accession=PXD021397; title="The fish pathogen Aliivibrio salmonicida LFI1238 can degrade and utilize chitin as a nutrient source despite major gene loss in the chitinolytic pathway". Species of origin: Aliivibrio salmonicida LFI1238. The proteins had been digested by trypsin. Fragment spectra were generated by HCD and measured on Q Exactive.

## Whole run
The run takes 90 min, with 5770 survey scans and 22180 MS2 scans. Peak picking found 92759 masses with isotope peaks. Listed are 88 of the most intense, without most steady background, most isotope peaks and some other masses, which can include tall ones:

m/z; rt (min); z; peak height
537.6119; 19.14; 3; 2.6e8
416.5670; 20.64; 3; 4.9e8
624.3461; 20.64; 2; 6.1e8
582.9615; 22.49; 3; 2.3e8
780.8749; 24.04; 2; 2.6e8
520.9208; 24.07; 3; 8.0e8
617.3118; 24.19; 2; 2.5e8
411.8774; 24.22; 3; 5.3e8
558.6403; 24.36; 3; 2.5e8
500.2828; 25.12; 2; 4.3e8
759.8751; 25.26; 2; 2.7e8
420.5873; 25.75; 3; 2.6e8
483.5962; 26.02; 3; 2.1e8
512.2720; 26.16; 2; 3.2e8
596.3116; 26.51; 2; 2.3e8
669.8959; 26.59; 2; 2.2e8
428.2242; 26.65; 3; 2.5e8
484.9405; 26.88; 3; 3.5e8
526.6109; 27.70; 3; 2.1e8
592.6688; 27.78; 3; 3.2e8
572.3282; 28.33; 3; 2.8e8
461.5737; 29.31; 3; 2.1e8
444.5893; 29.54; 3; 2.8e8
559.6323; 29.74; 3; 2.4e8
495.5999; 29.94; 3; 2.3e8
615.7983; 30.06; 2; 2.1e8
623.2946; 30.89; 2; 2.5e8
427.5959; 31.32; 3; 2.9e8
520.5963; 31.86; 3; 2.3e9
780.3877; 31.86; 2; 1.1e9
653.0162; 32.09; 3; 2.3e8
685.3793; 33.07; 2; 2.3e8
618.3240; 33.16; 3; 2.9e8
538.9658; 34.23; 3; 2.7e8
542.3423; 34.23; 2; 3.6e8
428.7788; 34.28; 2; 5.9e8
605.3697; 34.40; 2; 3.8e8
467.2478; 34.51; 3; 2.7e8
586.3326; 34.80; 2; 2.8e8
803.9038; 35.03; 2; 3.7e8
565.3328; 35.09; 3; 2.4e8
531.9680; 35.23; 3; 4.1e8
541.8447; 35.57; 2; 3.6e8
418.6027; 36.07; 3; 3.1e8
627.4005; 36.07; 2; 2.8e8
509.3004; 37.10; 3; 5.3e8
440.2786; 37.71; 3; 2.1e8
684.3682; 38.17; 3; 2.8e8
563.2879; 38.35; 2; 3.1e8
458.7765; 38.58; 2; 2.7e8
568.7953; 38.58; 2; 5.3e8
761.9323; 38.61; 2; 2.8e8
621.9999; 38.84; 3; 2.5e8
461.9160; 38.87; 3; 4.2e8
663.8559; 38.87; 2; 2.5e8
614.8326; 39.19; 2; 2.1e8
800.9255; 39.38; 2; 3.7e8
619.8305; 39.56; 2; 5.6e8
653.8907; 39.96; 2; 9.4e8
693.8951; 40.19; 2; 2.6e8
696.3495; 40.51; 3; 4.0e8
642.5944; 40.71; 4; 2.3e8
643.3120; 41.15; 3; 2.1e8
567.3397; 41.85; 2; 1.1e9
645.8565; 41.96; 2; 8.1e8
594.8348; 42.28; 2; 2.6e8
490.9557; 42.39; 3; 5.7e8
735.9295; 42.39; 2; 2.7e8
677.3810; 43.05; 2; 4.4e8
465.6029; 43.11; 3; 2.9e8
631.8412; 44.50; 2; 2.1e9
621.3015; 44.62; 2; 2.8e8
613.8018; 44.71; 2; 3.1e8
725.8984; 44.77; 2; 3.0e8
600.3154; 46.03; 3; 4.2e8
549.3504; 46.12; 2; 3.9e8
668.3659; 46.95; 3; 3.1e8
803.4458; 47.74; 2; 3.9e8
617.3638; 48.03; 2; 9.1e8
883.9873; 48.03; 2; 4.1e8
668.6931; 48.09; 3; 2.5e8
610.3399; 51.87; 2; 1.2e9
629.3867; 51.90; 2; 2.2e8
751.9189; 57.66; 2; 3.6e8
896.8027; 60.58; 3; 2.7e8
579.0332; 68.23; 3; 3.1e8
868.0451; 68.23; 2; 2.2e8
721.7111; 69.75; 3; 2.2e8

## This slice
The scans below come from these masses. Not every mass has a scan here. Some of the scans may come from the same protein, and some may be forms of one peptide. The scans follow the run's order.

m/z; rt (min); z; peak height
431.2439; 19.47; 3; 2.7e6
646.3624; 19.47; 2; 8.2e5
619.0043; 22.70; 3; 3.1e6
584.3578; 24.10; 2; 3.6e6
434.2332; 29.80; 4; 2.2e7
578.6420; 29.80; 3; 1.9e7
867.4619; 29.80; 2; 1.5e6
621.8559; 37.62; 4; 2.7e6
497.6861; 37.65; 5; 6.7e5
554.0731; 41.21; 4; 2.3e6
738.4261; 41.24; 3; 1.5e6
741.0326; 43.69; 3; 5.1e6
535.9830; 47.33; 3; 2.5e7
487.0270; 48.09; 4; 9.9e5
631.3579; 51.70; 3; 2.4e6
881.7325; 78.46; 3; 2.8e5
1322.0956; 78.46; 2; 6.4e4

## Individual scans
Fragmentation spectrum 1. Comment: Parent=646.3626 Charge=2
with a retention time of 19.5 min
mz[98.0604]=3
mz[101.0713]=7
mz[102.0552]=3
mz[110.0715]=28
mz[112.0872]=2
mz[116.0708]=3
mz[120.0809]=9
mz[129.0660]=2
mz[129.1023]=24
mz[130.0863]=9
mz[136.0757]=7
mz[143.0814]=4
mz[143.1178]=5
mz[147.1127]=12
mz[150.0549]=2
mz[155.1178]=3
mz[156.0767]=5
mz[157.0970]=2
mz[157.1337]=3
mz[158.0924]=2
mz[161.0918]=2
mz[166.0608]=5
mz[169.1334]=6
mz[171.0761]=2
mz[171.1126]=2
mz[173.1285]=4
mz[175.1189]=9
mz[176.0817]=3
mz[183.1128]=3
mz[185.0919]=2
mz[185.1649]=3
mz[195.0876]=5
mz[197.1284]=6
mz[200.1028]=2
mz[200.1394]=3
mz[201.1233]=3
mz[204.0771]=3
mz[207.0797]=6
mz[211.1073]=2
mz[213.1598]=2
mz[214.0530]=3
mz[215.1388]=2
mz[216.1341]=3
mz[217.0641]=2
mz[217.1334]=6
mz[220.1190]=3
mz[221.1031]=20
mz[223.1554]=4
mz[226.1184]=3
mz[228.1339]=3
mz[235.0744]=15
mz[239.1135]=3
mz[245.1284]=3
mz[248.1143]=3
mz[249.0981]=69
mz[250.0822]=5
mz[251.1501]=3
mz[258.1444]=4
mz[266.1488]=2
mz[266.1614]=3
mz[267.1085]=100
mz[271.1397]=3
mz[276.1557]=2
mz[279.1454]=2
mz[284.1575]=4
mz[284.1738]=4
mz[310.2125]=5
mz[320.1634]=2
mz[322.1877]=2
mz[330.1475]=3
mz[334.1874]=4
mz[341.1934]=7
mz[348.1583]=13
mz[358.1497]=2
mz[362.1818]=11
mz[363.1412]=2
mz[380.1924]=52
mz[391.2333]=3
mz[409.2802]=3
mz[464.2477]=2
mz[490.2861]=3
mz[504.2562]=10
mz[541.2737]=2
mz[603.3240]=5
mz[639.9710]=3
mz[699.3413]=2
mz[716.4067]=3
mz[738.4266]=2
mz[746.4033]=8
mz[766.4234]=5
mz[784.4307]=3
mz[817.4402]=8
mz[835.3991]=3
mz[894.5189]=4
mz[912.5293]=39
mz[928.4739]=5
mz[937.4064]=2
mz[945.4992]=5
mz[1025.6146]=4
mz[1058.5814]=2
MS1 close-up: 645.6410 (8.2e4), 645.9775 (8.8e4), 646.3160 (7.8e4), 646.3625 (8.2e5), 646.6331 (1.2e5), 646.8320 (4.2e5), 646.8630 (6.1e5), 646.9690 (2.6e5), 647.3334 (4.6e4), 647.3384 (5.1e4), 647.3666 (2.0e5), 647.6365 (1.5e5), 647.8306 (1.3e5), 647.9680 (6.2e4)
Best hit: EHIPVLVYGHK [almost certain, 99%]
From: Phosphopentomutase (deoB, B6ENG5)
Fragment annotation: 147.1127 [y1], 284.1738 [y2], 341.1934 [y3], 504.2562 [y4], 603.3240 [y5], 716.4067 [y6], 912.5293 [y8], 1025.6146 [y9], 267.1085 [b2], 380.1924 [b3], 129.1023 [y1-H2O], 130.0863 [y1-NH3], 266.1614 [y2-H2O], 249.0981 [b2-H2O], 362.1818 [b3-H2O], 102.0552 [a1], 239.1135 [a2], 169.1334 [internal PV-CO], 185.1649 [internal VL-CO], 195.0876 [internal GH], 197.1284 [internal PV], 213.1598 [internal VL], 223.1554 [internal HI-CO], 251.1501 [internal HI], 310.2125 [internal IPV], 358.1497 [internal YGH], 409.2802 [internal PVLV], 110.0715 [imm. H], 136.0757 [imm. Y]

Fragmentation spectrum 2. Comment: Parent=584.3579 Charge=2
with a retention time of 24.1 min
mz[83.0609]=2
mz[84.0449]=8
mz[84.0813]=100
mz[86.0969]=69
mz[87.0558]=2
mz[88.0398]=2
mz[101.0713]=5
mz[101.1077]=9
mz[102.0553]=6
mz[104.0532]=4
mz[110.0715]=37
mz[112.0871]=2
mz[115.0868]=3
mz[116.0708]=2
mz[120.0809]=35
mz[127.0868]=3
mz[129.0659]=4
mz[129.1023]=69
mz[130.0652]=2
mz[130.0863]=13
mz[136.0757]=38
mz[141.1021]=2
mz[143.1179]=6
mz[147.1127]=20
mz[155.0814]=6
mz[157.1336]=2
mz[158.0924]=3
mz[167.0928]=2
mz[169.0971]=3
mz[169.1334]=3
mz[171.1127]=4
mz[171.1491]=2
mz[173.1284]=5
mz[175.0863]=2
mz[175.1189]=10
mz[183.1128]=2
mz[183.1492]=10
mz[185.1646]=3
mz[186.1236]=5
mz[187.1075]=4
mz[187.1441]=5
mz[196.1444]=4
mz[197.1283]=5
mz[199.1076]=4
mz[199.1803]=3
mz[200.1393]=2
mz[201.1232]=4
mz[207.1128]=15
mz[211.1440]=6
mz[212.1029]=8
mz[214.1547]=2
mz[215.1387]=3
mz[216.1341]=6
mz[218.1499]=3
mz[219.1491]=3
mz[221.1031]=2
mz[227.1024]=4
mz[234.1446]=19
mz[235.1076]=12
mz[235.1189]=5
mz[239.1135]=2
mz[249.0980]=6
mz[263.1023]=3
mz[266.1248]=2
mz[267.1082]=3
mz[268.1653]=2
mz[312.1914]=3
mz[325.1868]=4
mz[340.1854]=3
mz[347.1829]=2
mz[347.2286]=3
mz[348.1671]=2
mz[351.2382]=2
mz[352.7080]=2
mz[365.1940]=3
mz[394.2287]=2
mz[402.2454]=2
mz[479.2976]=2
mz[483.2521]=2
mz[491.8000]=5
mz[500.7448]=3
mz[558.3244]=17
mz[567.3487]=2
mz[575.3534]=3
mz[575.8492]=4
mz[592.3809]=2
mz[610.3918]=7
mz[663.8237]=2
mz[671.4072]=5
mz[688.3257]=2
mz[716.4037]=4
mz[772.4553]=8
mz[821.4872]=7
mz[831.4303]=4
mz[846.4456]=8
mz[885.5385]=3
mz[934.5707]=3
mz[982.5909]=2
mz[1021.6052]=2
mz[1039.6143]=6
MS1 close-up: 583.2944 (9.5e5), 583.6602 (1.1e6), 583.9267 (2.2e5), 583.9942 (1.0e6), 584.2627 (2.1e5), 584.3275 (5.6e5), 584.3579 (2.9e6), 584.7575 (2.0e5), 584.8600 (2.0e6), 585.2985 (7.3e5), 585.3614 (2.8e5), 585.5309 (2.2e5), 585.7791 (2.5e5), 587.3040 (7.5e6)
Best hit: KGPLTLPNLSK [almost certain, 99%]
From: Phosphopentomutase (deoB, B6ENG5)
Fragment annotation: 147.1127 [y1], 234.1446 [y2], 347.2286 [y3], 558.3244 [y5], 671.4072 [y6], 772.4553 [y7], 885.5385 [y8], 982.5909 [y9], 491.8000 [y9 2+], 1039.6143 [y10], 186.1236 [b2], 610.3918 [b6], 821.4872 [b8], 934.5707 [b9], 1021.6052 [b10], 129.1023 [y1-H2O], 130.0863 [y1-NH3], 216.1341 [y2-H2O], 169.0971 [b2-NH3], 479.2976 [b5-H2O], 592.3809 [b6-H2O], 402.2454 [b8-H2O 2+], 101.1077 [a1], 575.3534 [parent-H2O 2+], 575.8492 [parent-NH3 2+], 268.1653 [internal GPL], 312.1914 [internal PLT], 325.1868 [internal LPN], 84.0813 [imm. K-NH3], 86.0969 [imm. L/I], 87.0558 [imm. N]

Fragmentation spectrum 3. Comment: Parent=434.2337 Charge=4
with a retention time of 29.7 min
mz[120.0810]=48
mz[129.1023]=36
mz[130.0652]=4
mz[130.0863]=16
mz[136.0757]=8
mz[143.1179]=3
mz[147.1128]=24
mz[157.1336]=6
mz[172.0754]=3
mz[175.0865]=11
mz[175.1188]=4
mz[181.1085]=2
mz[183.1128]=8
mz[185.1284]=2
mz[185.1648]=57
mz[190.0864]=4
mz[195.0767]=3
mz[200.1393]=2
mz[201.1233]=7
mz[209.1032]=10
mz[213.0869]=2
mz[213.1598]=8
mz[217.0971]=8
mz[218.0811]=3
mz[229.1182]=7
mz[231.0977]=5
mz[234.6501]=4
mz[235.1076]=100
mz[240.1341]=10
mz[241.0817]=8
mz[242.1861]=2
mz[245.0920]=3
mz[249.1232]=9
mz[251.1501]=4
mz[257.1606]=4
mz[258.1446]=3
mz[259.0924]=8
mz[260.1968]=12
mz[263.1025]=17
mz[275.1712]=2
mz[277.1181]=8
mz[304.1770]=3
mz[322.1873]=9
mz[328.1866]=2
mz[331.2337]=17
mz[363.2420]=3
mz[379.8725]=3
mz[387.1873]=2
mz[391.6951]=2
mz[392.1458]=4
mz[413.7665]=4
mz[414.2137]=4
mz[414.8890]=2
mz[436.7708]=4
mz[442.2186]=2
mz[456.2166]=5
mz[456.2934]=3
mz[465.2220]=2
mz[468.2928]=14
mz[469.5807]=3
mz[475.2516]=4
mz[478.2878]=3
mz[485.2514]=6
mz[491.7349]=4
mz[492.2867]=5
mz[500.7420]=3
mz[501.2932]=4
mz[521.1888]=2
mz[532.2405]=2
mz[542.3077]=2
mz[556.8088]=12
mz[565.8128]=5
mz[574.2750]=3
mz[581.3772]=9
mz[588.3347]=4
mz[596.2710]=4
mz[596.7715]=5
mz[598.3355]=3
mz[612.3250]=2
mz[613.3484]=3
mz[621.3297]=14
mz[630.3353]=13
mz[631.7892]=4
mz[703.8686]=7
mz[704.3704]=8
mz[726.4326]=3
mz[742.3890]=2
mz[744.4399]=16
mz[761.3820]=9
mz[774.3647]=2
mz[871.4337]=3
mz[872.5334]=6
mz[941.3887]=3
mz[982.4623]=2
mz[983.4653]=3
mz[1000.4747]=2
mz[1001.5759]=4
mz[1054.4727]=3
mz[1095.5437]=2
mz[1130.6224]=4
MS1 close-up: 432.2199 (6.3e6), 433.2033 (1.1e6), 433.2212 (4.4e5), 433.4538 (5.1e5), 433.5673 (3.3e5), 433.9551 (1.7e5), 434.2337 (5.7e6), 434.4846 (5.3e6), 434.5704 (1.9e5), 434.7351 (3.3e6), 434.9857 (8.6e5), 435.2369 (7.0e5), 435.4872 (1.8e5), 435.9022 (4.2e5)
Best hit: VIDFEEEKYLHAIK [almost certain, 99%]
From: 3-hydroxyacyl-[acyl-carrier-protein] dehydratase FabZ (fabZ, B6EJW9)
Fragment annotation: 147.1128 [y1], 260.1968 [y2], 331.2337 [y3], 468.2928 [y4], 234.6501 [y4 2+], 581.3772 [y5], 744.4399 [y6], 872.5334 [y7], 436.7708 [y7 2+], 1001.5759 [y8], 501.2932 [y8 2+], 1130.6224 [y9], 565.8128 [y9 2+], 630.3353 [y10 2+], 703.8686 [y11 2+], 469.5807 [y11 3+], 761.3820 [y12 2+], 213.1598 [b2], 328.1866 [b3], 475.2516 [b4], 129.1023 [y1-H2O], 130.0863 [y1-NH3], 242.1861 [y2-H2O], 492.2867 [y8-H2O 2+], 556.8088 [y9-H2O 2+], 621.3297 [y10-H2O 2+], 185.1648 [a2], 157.1336 [internal AI-CO], 181.1085 [internal HA-CO], 185.1284 [internal AI], 201.1233 [internal ID-CO], 209.1032 [internal HA], 229.1182 [internal ID], 231.0977 [internal EE-CO], 235.1076 [internal DF-CO], 240.1341 [internal EK-H2O], 241.0817 [internal EE-H2O], 249.1232 [internal FE-CO], 251.1501 [internal LH], 258.1446 [internal EK], 259.0924 [internal EE], 263.1025 [internal DF], 277.1181 [internal FE], 322.1873 [internal LHA], 387.1873 [internal EEK], 392.1458 [internal DFE], 414.2137 [internal YLH], 485.2514 [internal YLHA], 521.1888 [internal DFEE], 542.3077 [internal KYLH], 120.0810 [imm. F], 136.0757 [imm. Y], 704.3704 [y11 2+ 13C]

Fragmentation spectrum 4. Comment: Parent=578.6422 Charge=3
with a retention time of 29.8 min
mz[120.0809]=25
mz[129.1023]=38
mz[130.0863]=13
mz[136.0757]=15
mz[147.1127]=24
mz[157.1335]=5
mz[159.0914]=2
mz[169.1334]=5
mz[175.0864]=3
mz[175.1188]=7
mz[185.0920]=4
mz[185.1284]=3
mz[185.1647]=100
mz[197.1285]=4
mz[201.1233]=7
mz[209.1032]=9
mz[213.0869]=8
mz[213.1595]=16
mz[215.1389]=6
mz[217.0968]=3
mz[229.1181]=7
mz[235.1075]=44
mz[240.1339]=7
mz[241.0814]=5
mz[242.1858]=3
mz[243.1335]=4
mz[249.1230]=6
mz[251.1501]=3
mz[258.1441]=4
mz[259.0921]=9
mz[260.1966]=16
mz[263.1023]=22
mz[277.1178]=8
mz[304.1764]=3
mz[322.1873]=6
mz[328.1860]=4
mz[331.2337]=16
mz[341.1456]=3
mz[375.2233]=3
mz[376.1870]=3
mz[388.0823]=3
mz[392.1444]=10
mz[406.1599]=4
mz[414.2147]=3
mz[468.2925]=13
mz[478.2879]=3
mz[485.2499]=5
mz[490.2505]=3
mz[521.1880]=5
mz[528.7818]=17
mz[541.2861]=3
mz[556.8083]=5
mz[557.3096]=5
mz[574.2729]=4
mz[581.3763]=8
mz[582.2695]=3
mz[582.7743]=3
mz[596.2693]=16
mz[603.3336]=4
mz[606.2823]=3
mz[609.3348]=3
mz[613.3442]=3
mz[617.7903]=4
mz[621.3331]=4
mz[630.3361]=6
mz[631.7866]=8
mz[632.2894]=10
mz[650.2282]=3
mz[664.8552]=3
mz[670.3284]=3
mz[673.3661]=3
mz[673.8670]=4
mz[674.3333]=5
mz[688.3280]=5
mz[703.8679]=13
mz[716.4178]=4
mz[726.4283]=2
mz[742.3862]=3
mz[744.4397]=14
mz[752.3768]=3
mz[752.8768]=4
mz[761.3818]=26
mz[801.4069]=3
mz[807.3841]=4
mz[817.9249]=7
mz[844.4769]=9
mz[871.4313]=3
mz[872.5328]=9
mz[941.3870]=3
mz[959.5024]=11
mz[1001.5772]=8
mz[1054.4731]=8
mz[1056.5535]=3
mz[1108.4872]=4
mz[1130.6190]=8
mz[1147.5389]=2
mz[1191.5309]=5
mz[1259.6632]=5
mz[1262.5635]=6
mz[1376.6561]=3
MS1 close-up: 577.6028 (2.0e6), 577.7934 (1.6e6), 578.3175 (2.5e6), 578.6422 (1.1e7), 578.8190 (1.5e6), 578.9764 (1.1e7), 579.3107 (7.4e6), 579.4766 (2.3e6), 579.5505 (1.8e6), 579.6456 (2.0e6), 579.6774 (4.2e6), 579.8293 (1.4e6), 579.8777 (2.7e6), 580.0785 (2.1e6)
The same neutral mass as scan 3, in a different charge state and at about the same time. The peaks in common include that scan's y5, y6, y7, y8, y9, y10 2+, y11 2+ and y12 2+.
Best hit: VIDFEEEKYLHAIK [almost certain, 99%]
From: 3-hydroxyacyl-[acyl-carrier-protein] dehydratase FabZ (fabZ, B6EJW9)
Fragment annotation: 147.1127 [y1], 260.1966 [y2], 331.2337 [y3], 468.2925 [y4], 581.3763 [y5], 744.4397 [y6], 872.5328 [y7], 1001.5772 [y8], 1130.6190 [y9], 1259.6632 [y10], 630.3361 [y10 2+], 703.8679 [y11 2+], 761.3818 [y12 2+], 817.9249 [y13 2+], 213.1595 [b2], 328.1860 [b3], 129.1023 [y1-H2O], 130.0863 [y1-NH3], 242.1858 [y2-H2O], 556.8083 [y9-H2O 2+], 621.3331 [y10-H2O 2+], 752.3768 [y12-H2O 2+], 185.1647 [a2], 157.1335 [internal AI-CO], 185.1284 [internal AI], 201.1233 [internal ID-CO], 209.1032 [internal HA], 229.1181 [internal ID], 235.1075 [internal DF-CO], 240.1339 [internal EK-H2O], 241.0814 [internal EE-H2O], 249.1230 [internal FE-CO], 251.1501 [internal LH], 258.1441 [internal EK], 259.0921 [internal EE], 263.1023 [internal DF], 277.1178 [internal FE], 322.1873 [internal LHA], 376.1870 [internal IDF], 392.1444 [internal DFE], 406.1599 [internal FEE], 414.2147 [internal YLH], 485.2499 [internal YLHA], 521.1880 [internal DFEE], 120.0809 [imm. F], 136.0757 [imm. Y], 557.3096 [y9-H2O 2+ 13C], 752.8768 [y12-H2O 2+ 13C]

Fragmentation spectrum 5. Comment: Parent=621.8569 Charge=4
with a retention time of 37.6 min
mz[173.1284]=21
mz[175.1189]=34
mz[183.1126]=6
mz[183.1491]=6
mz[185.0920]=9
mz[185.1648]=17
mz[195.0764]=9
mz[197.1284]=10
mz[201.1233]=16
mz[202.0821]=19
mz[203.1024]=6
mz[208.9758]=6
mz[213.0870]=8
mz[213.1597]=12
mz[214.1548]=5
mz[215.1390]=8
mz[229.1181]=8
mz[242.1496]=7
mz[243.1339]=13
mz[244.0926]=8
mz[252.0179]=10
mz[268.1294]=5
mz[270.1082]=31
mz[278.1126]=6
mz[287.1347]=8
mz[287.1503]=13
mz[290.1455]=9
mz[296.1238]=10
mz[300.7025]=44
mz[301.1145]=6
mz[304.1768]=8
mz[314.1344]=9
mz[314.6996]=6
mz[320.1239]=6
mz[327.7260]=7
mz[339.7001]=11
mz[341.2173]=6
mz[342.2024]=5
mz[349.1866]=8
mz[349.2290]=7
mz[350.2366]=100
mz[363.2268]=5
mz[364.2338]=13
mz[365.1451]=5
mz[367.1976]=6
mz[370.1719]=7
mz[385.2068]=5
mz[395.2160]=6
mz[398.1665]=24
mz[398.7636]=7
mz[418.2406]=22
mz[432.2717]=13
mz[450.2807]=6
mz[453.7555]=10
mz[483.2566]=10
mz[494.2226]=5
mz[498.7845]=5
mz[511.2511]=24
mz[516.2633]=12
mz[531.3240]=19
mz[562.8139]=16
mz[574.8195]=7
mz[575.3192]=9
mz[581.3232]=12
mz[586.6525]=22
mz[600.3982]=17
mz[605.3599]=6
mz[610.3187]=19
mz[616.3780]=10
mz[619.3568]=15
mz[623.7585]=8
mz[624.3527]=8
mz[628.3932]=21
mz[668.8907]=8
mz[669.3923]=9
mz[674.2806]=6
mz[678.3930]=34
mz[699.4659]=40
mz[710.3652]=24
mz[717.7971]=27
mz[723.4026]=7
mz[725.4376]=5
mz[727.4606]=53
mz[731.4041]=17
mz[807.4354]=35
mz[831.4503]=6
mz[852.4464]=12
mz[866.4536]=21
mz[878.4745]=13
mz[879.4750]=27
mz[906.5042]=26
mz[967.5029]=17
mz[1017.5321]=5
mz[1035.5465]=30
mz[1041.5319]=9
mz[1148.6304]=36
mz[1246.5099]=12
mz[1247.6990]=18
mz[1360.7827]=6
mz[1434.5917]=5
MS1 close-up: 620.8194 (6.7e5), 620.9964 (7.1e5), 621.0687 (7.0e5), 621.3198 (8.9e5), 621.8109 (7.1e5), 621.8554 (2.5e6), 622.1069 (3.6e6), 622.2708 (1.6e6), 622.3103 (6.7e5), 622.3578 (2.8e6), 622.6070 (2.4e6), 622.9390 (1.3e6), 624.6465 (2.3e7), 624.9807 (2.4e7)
Best hit: FRKPVVPGDQLVLEVEFIKDR [almost certain, 99%]
From: 3-hydroxyacyl-[acyl-carrier-protein] dehydratase FabZ (fabZ, B6EJW9)
Fragment annotation: 175.1189 [y1], 290.1455 [y2], 418.2406 [y3], 531.3240 [y4], 678.3930 [y5], 339.7001 [y5 2+], 807.4354 [y6], 906.5042 [y7], 453.7555 [y7 2+], 1035.5465 [y8], 1148.6304 [y9], 574.8195 [y9 2+], 1247.6990 [y10], 624.3527 [y10 2+], 1360.7827 [y11], 879.4750 [y15 2+], 586.6525 [y15 3+], 304.1768 [b2], 432.2717 [b3], 628.3932 [b5], 314.6996 [b5 2+], 727.4606 [b6], 364.2338 [b6 2+], 498.7845 [b9 2+], 562.8139 [b10 2+], 619.3568 [b11 2+], 668.8907 [b12 2+], 725.4376 [b13 2+], 395.2160 [y6-H2O 2+], 1017.5321 [y8-H2O], 287.1503 [b2-NH3], 600.3982 [a5], 699.4659 [a6], 270.1082 [internal PGD], 301.1145 [internal GDQ], 341.2173 [internal QLV], 342.2024 [internal VLE], 398.1665 [internal PGDQ], 511.2511 [internal PGDQL], 610.3187 [internal PGDQLV], 575.3192 [y9 2+ 13C], 669.3923 [b12 2+ 13C]

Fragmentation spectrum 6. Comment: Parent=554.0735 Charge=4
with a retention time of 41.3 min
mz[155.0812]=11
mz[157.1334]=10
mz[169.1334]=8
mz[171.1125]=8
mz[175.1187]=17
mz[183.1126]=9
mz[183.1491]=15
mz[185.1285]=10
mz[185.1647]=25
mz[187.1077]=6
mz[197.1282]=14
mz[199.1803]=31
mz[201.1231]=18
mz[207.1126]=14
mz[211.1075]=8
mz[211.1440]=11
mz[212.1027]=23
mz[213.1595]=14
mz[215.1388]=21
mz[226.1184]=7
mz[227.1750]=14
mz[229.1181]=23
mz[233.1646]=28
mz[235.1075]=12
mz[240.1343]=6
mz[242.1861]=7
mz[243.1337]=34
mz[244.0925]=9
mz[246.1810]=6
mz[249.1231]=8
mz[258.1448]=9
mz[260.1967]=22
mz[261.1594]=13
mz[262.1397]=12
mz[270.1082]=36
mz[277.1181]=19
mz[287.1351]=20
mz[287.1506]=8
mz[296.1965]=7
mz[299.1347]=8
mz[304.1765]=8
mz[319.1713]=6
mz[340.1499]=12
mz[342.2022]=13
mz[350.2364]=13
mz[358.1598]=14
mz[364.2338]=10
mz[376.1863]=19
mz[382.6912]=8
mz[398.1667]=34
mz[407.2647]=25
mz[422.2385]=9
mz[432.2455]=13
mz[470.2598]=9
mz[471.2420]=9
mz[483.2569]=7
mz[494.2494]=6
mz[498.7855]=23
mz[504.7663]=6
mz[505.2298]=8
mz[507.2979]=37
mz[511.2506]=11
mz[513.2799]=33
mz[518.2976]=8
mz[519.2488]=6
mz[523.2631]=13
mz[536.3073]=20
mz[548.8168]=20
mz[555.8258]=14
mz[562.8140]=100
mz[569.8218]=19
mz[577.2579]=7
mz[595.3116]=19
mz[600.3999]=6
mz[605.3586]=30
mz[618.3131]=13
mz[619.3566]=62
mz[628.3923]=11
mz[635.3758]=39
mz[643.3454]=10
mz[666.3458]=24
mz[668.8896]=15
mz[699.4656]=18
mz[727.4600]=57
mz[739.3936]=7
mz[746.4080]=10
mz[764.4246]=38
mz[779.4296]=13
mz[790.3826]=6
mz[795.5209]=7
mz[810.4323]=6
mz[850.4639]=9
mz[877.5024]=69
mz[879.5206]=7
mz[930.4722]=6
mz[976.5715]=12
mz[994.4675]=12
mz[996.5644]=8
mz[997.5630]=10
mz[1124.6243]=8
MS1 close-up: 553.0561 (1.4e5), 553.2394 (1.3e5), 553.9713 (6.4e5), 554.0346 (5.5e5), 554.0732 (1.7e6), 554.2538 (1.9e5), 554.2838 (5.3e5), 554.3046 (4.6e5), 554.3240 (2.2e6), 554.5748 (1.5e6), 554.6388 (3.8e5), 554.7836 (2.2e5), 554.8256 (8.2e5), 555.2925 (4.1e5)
Relative to scan 5, the neutral mass is about 271.13 Da lighter. The peaks in common include that scan's b2, b5, b6, b6 2+, b9 2+, b10 2+, b11 2+ and b12 2+. Shifted by that mass: that scan's y4 to 260.1967 (y2 here), y5 to 407.2647 (y3 here), y6 to 536.3073 (y4 here), y7 to 635.3758 (y5 here), y8 to 764.4246 (y6 here).
Best hit: FRKPVVPGDQLVLEVEFIK [almost certain, 99%]
From: 3-hydroxyacyl-[acyl-carrier-protein] dehydratase FabZ (fabZ, B6EJW9)
Fragment annotation: 260.1967 [y2], 407.2647 [y3], 536.3073 [y4], 635.3758 [y5], 764.4246 [y6], 877.5024 [y7], 976.5715 [y8], 304.1765 [b2], 628.3923 [b5], 727.4600 [b6], 364.2338 [b6 2+], 996.5644 [b9], 498.7855 [b9 2+], 1124.6243 [b10], 562.8140 [b10 2+], 619.3566 [b11 2+], 668.8896 [b12 2+], 242.1861 [y2-H2O], 518.2976 [y4-H2O], 746.4080 [y6-H2O], 287.1506 [b2-NH3], 600.3999 [a5], 699.4656 [a6], 270.1082 [internal PGD], 296.1965 [internal PVV], 340.1499 [internal EVE-H2O], 342.2022 [internal VLE], 358.1598 [internal EVE], 376.1863 [internal VEF], 398.1667 [internal PGDQ], 471.2420 [internal LEVE], 505.2298 [internal EVEF], 511.2506 [internal PGDQL]

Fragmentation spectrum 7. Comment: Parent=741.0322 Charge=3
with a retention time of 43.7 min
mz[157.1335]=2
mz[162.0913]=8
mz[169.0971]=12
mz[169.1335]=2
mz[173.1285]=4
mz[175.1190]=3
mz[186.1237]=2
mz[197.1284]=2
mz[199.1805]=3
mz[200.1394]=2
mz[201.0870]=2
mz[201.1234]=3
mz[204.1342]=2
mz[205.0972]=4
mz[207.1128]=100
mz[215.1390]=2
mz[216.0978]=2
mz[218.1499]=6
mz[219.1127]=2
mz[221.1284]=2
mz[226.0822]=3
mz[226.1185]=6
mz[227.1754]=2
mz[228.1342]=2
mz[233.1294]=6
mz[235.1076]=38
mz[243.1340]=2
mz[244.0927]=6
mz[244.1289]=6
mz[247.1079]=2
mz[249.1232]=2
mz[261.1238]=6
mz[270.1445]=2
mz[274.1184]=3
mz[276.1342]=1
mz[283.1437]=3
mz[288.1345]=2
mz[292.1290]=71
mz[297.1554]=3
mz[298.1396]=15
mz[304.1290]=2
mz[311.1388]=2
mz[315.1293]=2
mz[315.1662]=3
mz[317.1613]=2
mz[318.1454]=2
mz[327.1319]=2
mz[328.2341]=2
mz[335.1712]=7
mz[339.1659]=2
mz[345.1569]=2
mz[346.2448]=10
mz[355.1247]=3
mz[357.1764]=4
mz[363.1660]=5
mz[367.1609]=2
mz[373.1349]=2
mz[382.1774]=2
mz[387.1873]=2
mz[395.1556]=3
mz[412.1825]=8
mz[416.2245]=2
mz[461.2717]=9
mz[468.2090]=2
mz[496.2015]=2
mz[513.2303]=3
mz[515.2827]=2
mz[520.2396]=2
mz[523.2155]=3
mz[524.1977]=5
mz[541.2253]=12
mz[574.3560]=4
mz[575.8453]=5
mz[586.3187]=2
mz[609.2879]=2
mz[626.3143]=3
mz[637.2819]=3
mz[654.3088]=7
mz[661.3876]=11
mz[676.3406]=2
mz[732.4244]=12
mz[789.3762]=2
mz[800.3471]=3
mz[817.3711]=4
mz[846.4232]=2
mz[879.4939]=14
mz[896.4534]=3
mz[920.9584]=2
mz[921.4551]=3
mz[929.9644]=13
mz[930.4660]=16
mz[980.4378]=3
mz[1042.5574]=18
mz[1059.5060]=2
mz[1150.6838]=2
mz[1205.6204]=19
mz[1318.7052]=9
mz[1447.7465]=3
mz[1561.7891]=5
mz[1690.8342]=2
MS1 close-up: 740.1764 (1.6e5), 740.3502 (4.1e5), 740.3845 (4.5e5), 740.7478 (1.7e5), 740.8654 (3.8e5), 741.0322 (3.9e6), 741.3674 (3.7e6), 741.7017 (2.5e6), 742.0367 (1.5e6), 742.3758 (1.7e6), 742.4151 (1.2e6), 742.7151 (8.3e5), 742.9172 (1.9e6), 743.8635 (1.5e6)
Best hit: SFGAPAENELYYFASIDKAK [almost certain, 99%]
From: 3-hydroxyacyl-[acyl-carrier-protein] dehydratase FabZ (fabZ, B6EJW9)
Fragment annotation: 218.1499 [y2], 346.2448 [y3], 461.2717 [y4], 574.3560 [y5], 661.3876 [y6], 732.4244 [y7], 879.4939 [y8], 1042.5574 [y9], 1205.6204 [y10], 1318.7052 [y11], 1447.7465 [y12], 1561.7891 [y13], 1690.8342 [y14], 929.9644 [y16 2+], 235.1076 [b2], 292.1290 [b3], 363.1660 [b4], 200.1394 [y2-H2O], 201.1234 [y2-NH3], 328.2341 [y3-H2O], 920.9584 [y16-H2O 2+], 921.4551 [y16-NH3 2+], 274.1184 [b3-H2O], 345.1569 [b4-H2O], 207.1128 [a2], 335.1712 [a4], 169.0971 [internal AP], 201.0870 [internal AE], 205.0972 [internal FG], 215.1390 [internal EL-CO], 216.0978 [internal EN-CO], 219.1127 [internal FA], 226.0822 [internal EN-H2O], 226.1185 [internal GAP], 243.1340 [internal EL], 244.0927 [internal EN], 244.1289 [internal DK], 276.1342 [internal FGA], 283.1437 [internal YF-CO], 297.1554 [internal GAPA], 298.1396 [internal PAE], 311.1388 [internal YF], 315.1293 [internal AEN], 315.1662 [internal DKA], 327.1319 [internal YY], 339.1659 [internal NEL-H2O], 355.1247 [internal ENE-H2O], 357.1764 [internal NEL], 373.1349 [internal ENE], 382.1774 [internal YFA], 387.1873 [internal ASID], 412.1825 [internal PAEN], 520.2396 [internal NELY], 541.2253 [internal PAENE], 654.3088 [internal PAENEL], 930.4660 [y16 2+ 13C]

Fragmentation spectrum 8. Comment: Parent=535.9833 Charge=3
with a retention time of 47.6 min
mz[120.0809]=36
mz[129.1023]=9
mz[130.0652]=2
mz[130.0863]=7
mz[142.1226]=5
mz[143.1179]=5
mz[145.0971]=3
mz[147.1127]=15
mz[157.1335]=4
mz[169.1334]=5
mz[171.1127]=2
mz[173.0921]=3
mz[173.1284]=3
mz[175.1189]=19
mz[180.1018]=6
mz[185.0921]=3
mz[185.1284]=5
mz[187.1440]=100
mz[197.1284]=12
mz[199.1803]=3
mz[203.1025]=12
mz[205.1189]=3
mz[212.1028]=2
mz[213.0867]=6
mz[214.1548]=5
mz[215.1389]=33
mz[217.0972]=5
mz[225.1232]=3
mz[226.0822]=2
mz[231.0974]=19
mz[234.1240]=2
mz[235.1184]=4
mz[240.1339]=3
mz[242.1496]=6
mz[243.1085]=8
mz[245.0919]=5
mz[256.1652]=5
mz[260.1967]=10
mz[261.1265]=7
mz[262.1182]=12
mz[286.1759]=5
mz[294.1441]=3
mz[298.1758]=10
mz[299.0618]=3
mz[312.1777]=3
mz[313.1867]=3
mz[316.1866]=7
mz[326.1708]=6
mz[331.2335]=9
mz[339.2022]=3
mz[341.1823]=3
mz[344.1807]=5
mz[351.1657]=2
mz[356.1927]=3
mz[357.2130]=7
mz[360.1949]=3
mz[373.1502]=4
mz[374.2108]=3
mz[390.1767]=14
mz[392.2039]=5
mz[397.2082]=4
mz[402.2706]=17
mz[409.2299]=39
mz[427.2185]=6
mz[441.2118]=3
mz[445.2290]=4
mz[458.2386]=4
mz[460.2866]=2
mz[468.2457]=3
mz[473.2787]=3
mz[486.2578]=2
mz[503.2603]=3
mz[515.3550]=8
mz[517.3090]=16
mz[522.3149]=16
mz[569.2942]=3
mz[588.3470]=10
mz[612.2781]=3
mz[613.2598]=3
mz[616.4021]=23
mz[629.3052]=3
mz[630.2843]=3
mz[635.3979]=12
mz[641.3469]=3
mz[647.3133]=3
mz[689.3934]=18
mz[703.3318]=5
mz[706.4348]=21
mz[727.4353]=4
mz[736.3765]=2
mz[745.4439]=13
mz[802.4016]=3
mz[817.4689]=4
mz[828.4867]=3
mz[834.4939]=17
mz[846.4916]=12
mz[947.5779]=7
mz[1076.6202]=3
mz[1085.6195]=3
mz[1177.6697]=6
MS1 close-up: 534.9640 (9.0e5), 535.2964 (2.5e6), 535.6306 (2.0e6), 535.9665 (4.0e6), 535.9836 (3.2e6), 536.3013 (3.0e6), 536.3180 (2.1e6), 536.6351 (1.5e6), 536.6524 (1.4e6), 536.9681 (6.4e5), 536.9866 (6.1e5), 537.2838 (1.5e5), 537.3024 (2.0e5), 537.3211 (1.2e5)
Best hit: TLTITEIQALLPHR [almost certain, 99%]
From: 3-hydroxyacyl-[acyl-carrier-protein] dehydratase FabZ (fabZ, B6EJW9)
Fragment annotation: 175.1189 [y1], 312.1777 [y2], 409.2299 [y3], 205.1189 [y3 2+], 522.3149 [y4], 635.3979 [y5], 706.4348 [y6], 834.4939 [y7], 947.5779 [y8], 1076.6202 [y9], 1177.6697 [y10], 215.1389 [b2], 316.1866 [b3], 392.2039 [y3-NH3], 817.4689 [y7-NH3], 197.1284 [b2-H2O], 298.1758 [b3-H2O], 641.3469 [b6-H2O], 187.1440 [a2], 313.1867 [internal IQA], 326.1708 [internal ITE-H2O], 344.1807 [internal ITE], 445.2290 [internal TITE]
Further peaks fit a co-eluting peptide: FNQIGSLTETLAAIK [z=3] - 147.1127 [y1], 260.1967 [y2], 262.1182 [b2], 331.2335 [y3], 390.1767 [b3], 402.2706 [y4], 503.2603 [b4], 515.3550 [y5], 616.4021 [y6], 647.3133 [b6], 745.4439 [y7], 846.4916 [y8]

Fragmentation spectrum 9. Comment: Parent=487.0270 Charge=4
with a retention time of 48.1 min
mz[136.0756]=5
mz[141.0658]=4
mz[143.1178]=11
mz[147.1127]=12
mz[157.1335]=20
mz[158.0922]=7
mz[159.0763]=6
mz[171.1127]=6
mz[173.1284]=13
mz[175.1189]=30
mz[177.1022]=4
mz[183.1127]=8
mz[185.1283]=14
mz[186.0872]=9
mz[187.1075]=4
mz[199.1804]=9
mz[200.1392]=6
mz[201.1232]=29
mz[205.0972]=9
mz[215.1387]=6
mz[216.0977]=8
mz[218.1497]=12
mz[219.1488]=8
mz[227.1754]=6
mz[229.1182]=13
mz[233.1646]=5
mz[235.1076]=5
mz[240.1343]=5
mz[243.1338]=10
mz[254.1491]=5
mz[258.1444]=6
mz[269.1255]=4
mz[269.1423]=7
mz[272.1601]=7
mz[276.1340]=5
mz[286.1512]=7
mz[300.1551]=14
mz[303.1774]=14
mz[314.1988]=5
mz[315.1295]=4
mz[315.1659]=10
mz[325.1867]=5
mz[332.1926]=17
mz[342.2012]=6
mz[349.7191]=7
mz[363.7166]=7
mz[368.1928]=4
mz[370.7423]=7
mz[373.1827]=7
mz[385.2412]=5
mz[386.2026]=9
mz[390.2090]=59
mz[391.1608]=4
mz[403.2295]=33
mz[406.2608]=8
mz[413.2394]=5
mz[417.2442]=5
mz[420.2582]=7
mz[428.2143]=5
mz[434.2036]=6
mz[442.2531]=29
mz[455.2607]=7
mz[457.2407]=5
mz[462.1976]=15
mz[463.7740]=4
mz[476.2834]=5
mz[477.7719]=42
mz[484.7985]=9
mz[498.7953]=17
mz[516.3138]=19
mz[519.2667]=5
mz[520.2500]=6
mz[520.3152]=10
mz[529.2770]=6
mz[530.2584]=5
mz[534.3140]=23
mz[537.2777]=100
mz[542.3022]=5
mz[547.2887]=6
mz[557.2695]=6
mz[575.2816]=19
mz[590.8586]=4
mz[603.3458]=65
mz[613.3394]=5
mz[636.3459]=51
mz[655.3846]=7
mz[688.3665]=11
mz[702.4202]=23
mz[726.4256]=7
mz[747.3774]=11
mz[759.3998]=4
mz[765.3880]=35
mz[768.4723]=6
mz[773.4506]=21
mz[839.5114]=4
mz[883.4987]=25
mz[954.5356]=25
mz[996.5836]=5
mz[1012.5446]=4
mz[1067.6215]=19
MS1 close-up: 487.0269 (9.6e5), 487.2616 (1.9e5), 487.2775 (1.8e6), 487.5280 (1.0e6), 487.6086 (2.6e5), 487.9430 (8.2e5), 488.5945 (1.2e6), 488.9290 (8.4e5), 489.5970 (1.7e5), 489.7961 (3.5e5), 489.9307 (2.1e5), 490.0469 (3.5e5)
Best hit: RKEQLLDIAIEVFSQR [almost certain, 99%]
From: HTH-type luminescence regulator LitR (litR, B6ELF1)
Fragment annotation: 175.1189 [y1], 303.1774 [y2], 390.2090 [y3], 537.2777 [y4], 269.1423 [y4 2+], 636.3459 [y5], 765.3880 [y6], 542.3022 [b4], 655.3846 [b5], 768.4723 [b6], 883.4987 [b7], 442.2531 [b7 2+], 996.5836 [b8], 498.7953 [b8 2+], 1067.6215 [b9], 534.3140 [b9 2+], 590.8586 [b10 2+], 158.0922 [y1-NH3], 286.1512 [y2-NH3], 373.1827 [y3-NH3], 519.2667 [y4-H2O], 520.2500 [y4-NH3], 747.3774 [y6-H2O], 300.1551 [internal DIA], 342.2012 [internal LLD], 368.1928 [internal KEQ-H2O], 386.2026 [internal KEQ], 413.2394 [internal LDIA]

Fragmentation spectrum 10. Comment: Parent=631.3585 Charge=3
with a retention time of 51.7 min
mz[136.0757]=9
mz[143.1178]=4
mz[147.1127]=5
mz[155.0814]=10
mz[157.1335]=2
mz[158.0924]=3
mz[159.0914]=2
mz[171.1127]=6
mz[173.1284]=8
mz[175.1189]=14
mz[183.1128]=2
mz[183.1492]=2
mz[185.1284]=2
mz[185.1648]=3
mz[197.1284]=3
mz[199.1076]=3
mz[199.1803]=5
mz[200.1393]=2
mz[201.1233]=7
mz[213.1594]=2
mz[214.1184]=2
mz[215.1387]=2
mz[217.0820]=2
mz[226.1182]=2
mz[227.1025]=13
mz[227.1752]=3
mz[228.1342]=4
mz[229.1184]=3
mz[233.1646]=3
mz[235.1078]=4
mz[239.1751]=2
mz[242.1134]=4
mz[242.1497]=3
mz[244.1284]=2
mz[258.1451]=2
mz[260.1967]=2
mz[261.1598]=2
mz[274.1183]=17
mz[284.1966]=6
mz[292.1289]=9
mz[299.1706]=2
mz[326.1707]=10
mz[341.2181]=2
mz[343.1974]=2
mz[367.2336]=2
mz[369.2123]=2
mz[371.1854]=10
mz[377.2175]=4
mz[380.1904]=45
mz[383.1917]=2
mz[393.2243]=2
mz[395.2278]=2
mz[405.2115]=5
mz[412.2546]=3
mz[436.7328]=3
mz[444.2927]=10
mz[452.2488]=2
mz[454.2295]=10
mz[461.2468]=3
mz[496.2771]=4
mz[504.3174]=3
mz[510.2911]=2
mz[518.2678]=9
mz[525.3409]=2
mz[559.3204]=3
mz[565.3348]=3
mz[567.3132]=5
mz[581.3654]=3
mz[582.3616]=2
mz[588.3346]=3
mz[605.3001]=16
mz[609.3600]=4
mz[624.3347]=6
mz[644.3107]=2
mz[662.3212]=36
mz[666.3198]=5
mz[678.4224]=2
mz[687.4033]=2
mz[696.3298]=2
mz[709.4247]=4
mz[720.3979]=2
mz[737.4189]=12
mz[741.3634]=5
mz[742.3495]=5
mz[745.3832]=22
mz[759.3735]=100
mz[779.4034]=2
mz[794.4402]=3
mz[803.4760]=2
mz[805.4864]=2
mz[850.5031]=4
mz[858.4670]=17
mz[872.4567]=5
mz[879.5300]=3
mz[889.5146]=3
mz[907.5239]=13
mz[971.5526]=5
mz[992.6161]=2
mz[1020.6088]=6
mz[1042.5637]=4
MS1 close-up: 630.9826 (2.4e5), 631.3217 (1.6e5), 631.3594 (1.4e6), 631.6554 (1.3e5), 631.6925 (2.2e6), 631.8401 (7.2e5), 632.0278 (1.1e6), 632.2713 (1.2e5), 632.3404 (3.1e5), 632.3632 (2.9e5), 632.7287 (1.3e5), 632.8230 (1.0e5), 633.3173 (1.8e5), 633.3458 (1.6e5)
Best hit: LGLPEVQLGLLPGSGGTQR [almost certain, 99%]
From: enoyl-CoA hydratase (fadJ, B6EJ25)
Fragment annotation: 175.1189 [y1], 461.2468 [y4], 518.2678 [y5], 605.3001 [y6], 662.3212 [y7], 759.3735 [y8], 380.1904 [y8 2+], 872.4567 [y9], 436.7328 [y9 2+], 1042.5637 [y11], 171.1127 [b2], 284.1966 [b3], 510.2911 [b5], 609.3600 [b6], 737.4189 [b7], 850.5031 [b8], 907.5239 [b9], 1020.6088 [b10], 158.0924 [y1-NH3], 644.3107 [y7-H2O], 741.3634 [y8-H2O], 742.3495 [y8-NH3], 371.1854 [y8-H2O 2+], 720.3979 [b7-NH3], 889.5146 [b9-H2O], 143.1178 [a2], 581.3654 [a6], 709.4247 [a7], 879.5300 [a9], 992.6161 [a10], 155.0814 [internal PG], 199.1076 [internal PE-CO], 199.1803 [internal LL-CO], 200.1393 [internal VQ-CO], 201.1233 [internal EV-CO], 227.1025 [internal PE], 227.1752 [internal LL], 228.1342 [internal VQ], 229.1184 [internal EV], 242.1134 [internal PGS], 242.1497 [internal QL], 299.1706 [internal QLG], 326.1707 [internal PEV], 341.2181 [internal VQL], 412.2546 [internal QLGL], 454.2295 [internal PEVQ], 567.3132 [internal PEVQL], 624.3347 [internal PEVQLG]
Further peaks fit a co-eluting peptide: GSFLIDADGLVR [z=2] - 292.1289 [b3], 405.2115 [b4], 444.2927 [y4], 559.3204 [y5], 745.3832 [y7], 858.4670 [y8], 971.5526 [y9]

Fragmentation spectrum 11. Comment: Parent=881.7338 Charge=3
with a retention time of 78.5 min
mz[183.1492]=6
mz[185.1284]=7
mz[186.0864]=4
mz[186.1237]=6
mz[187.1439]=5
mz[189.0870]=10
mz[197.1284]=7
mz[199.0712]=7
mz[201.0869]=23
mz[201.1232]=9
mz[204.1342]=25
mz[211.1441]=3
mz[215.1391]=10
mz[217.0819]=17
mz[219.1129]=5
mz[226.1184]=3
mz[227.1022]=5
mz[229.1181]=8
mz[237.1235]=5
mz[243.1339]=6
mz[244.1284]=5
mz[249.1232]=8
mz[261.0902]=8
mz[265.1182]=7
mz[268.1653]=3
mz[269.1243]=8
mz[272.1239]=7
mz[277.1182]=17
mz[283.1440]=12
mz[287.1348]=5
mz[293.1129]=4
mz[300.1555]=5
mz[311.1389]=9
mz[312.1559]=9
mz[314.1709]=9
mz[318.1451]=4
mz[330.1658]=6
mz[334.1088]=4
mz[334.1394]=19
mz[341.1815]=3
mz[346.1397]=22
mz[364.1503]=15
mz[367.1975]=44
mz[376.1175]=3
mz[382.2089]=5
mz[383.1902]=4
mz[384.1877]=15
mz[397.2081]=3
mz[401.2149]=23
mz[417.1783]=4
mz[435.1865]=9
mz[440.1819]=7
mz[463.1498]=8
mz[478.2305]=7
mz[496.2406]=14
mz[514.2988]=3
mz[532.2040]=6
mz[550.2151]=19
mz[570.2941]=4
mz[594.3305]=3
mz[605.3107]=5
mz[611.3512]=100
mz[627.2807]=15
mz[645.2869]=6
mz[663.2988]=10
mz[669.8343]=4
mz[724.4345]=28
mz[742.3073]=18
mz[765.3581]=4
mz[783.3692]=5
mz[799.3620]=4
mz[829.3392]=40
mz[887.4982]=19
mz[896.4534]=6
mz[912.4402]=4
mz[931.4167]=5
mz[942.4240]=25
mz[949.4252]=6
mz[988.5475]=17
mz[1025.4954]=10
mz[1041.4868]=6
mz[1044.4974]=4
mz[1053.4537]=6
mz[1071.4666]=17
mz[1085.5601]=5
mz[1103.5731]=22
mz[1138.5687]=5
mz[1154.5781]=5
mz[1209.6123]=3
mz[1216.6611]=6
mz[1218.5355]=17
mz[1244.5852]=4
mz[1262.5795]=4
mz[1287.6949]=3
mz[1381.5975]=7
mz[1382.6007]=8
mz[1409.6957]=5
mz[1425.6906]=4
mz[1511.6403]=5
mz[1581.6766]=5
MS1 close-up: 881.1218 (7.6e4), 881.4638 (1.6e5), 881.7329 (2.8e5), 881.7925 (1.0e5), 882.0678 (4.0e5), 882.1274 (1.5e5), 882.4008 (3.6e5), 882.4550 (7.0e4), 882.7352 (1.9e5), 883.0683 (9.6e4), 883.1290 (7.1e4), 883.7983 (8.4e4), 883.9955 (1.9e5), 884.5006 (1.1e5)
Best hit: DTFADIGQTLAEYFEISDMEYGK [almost certain, 99%]
From: Phosphopentomutase (deoB, B6ENG5)
Fragment annotation: 204.1342 [y2], 367.1975 [y3], 496.2406 [y4], 627.2807 [y5], 742.3073 [y6], 829.3392 [y7], 942.4240 [y8], 1071.4666 [y9], 1218.5355 [y10], 1381.5975 [y11], 1581.6766 [y13], 217.0819 [b2], 364.1503 [b3], 435.1865 [b4], 550.2151 [b5], 663.2988 [b6], 949.4252 [b9], 1262.5795 [b12], 186.1237 [y2-H2O], 478.2305 [y4-H2O], 1053.4537 [y9-H2O], 199.0712 [b2-H2O], 346.1397 [b3-H2O], 417.1783 [b4-H2O], 532.2040 [b5-H2O], 645.2869 [b6-H2O], 931.4167 [b9-H2O], 1044.4974 [b10-H2O], 1244.5852 [b12-H2O], 189.0870 [a2], 269.1243 [internal GQT-H2O], 287.1348 [internal GQT], 300.1555 [internal ADI], 312.1559 [internal EIS-H2O], 314.1709 [internal LAE], 330.1658 [internal EIS], 334.1088 [internal SDM], 334.1394 [internal FAD], 376.1175 [internal DME], 440.1819 [internal EYF], 463.1498 [internal SDME], 1382.6007 [y11 13C]
Further peaks fit a co-eluting peptide: QWEDKIIELAEALDTYIPLPER [z=3] - 401.2149 [y3], 514.2988 [y4], 611.3512 [y5], 724.4345 [y6], 887.4982 [y7], 988.5475 [y8], 1103.5731 [y9], 1216.6611 [y10], 1287.6949 [y11]

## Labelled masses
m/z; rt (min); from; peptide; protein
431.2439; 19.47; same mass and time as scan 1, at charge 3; EHIPVLVYGHK; deoB
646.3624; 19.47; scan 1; EHIPVLVYGHK; deoB
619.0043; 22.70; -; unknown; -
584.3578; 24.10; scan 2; KGPLTLPNLSK; deoB
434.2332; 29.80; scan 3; VIDFEEEKYLHAIK; fabZ
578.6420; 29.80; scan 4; VIDFEEEKYLHAIK; fabZ
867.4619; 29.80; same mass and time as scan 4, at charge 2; VIDFEEEKYLHAIK; fabZ
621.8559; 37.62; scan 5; FRKPVVPGDQLVLEVEFIKDR; fabZ
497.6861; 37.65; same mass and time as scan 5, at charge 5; FRKPVVPGDQLVLEVEFIKDR; fabZ
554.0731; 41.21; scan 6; FRKPVVPGDQLVLEVEFIK; fabZ
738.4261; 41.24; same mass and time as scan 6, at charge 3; FRKPVVPGDQLVLEVEFIK; fabZ
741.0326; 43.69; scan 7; SFGAPAENELYYFASIDKAK; fabZ
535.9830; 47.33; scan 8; TLTITEIQALLPHR; fabZ
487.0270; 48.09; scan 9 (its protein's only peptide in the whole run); RKEQLLDIAIEVFSQR; litR (rests on one peptide)
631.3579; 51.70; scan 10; LGLPEVQLGLLPGSGGTQR; fadJ
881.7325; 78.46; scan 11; DTFADIGQTLAEYFEISDMEYGK; deoB
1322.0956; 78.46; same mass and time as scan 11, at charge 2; DTFADIGQTLAEYFEISDMEYGK; deoB

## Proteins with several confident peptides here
- Scans 1, 2 and 11: 3 peptides of Phosphopentomutase (deoB, B6ENG5). These scans cover residues 49-59, 361-371 and 381-403 of its 406 residues.
- Scans 3, 4, 5, 6, 7 and 8: 5 peptides of 3-hydroxyacyl-[acyl-carrier-protein] dehydratase FabZ (fabZ, B6EJW9). These scans cover residues 16-29, 38-51 and 90-130 of its 159 residues.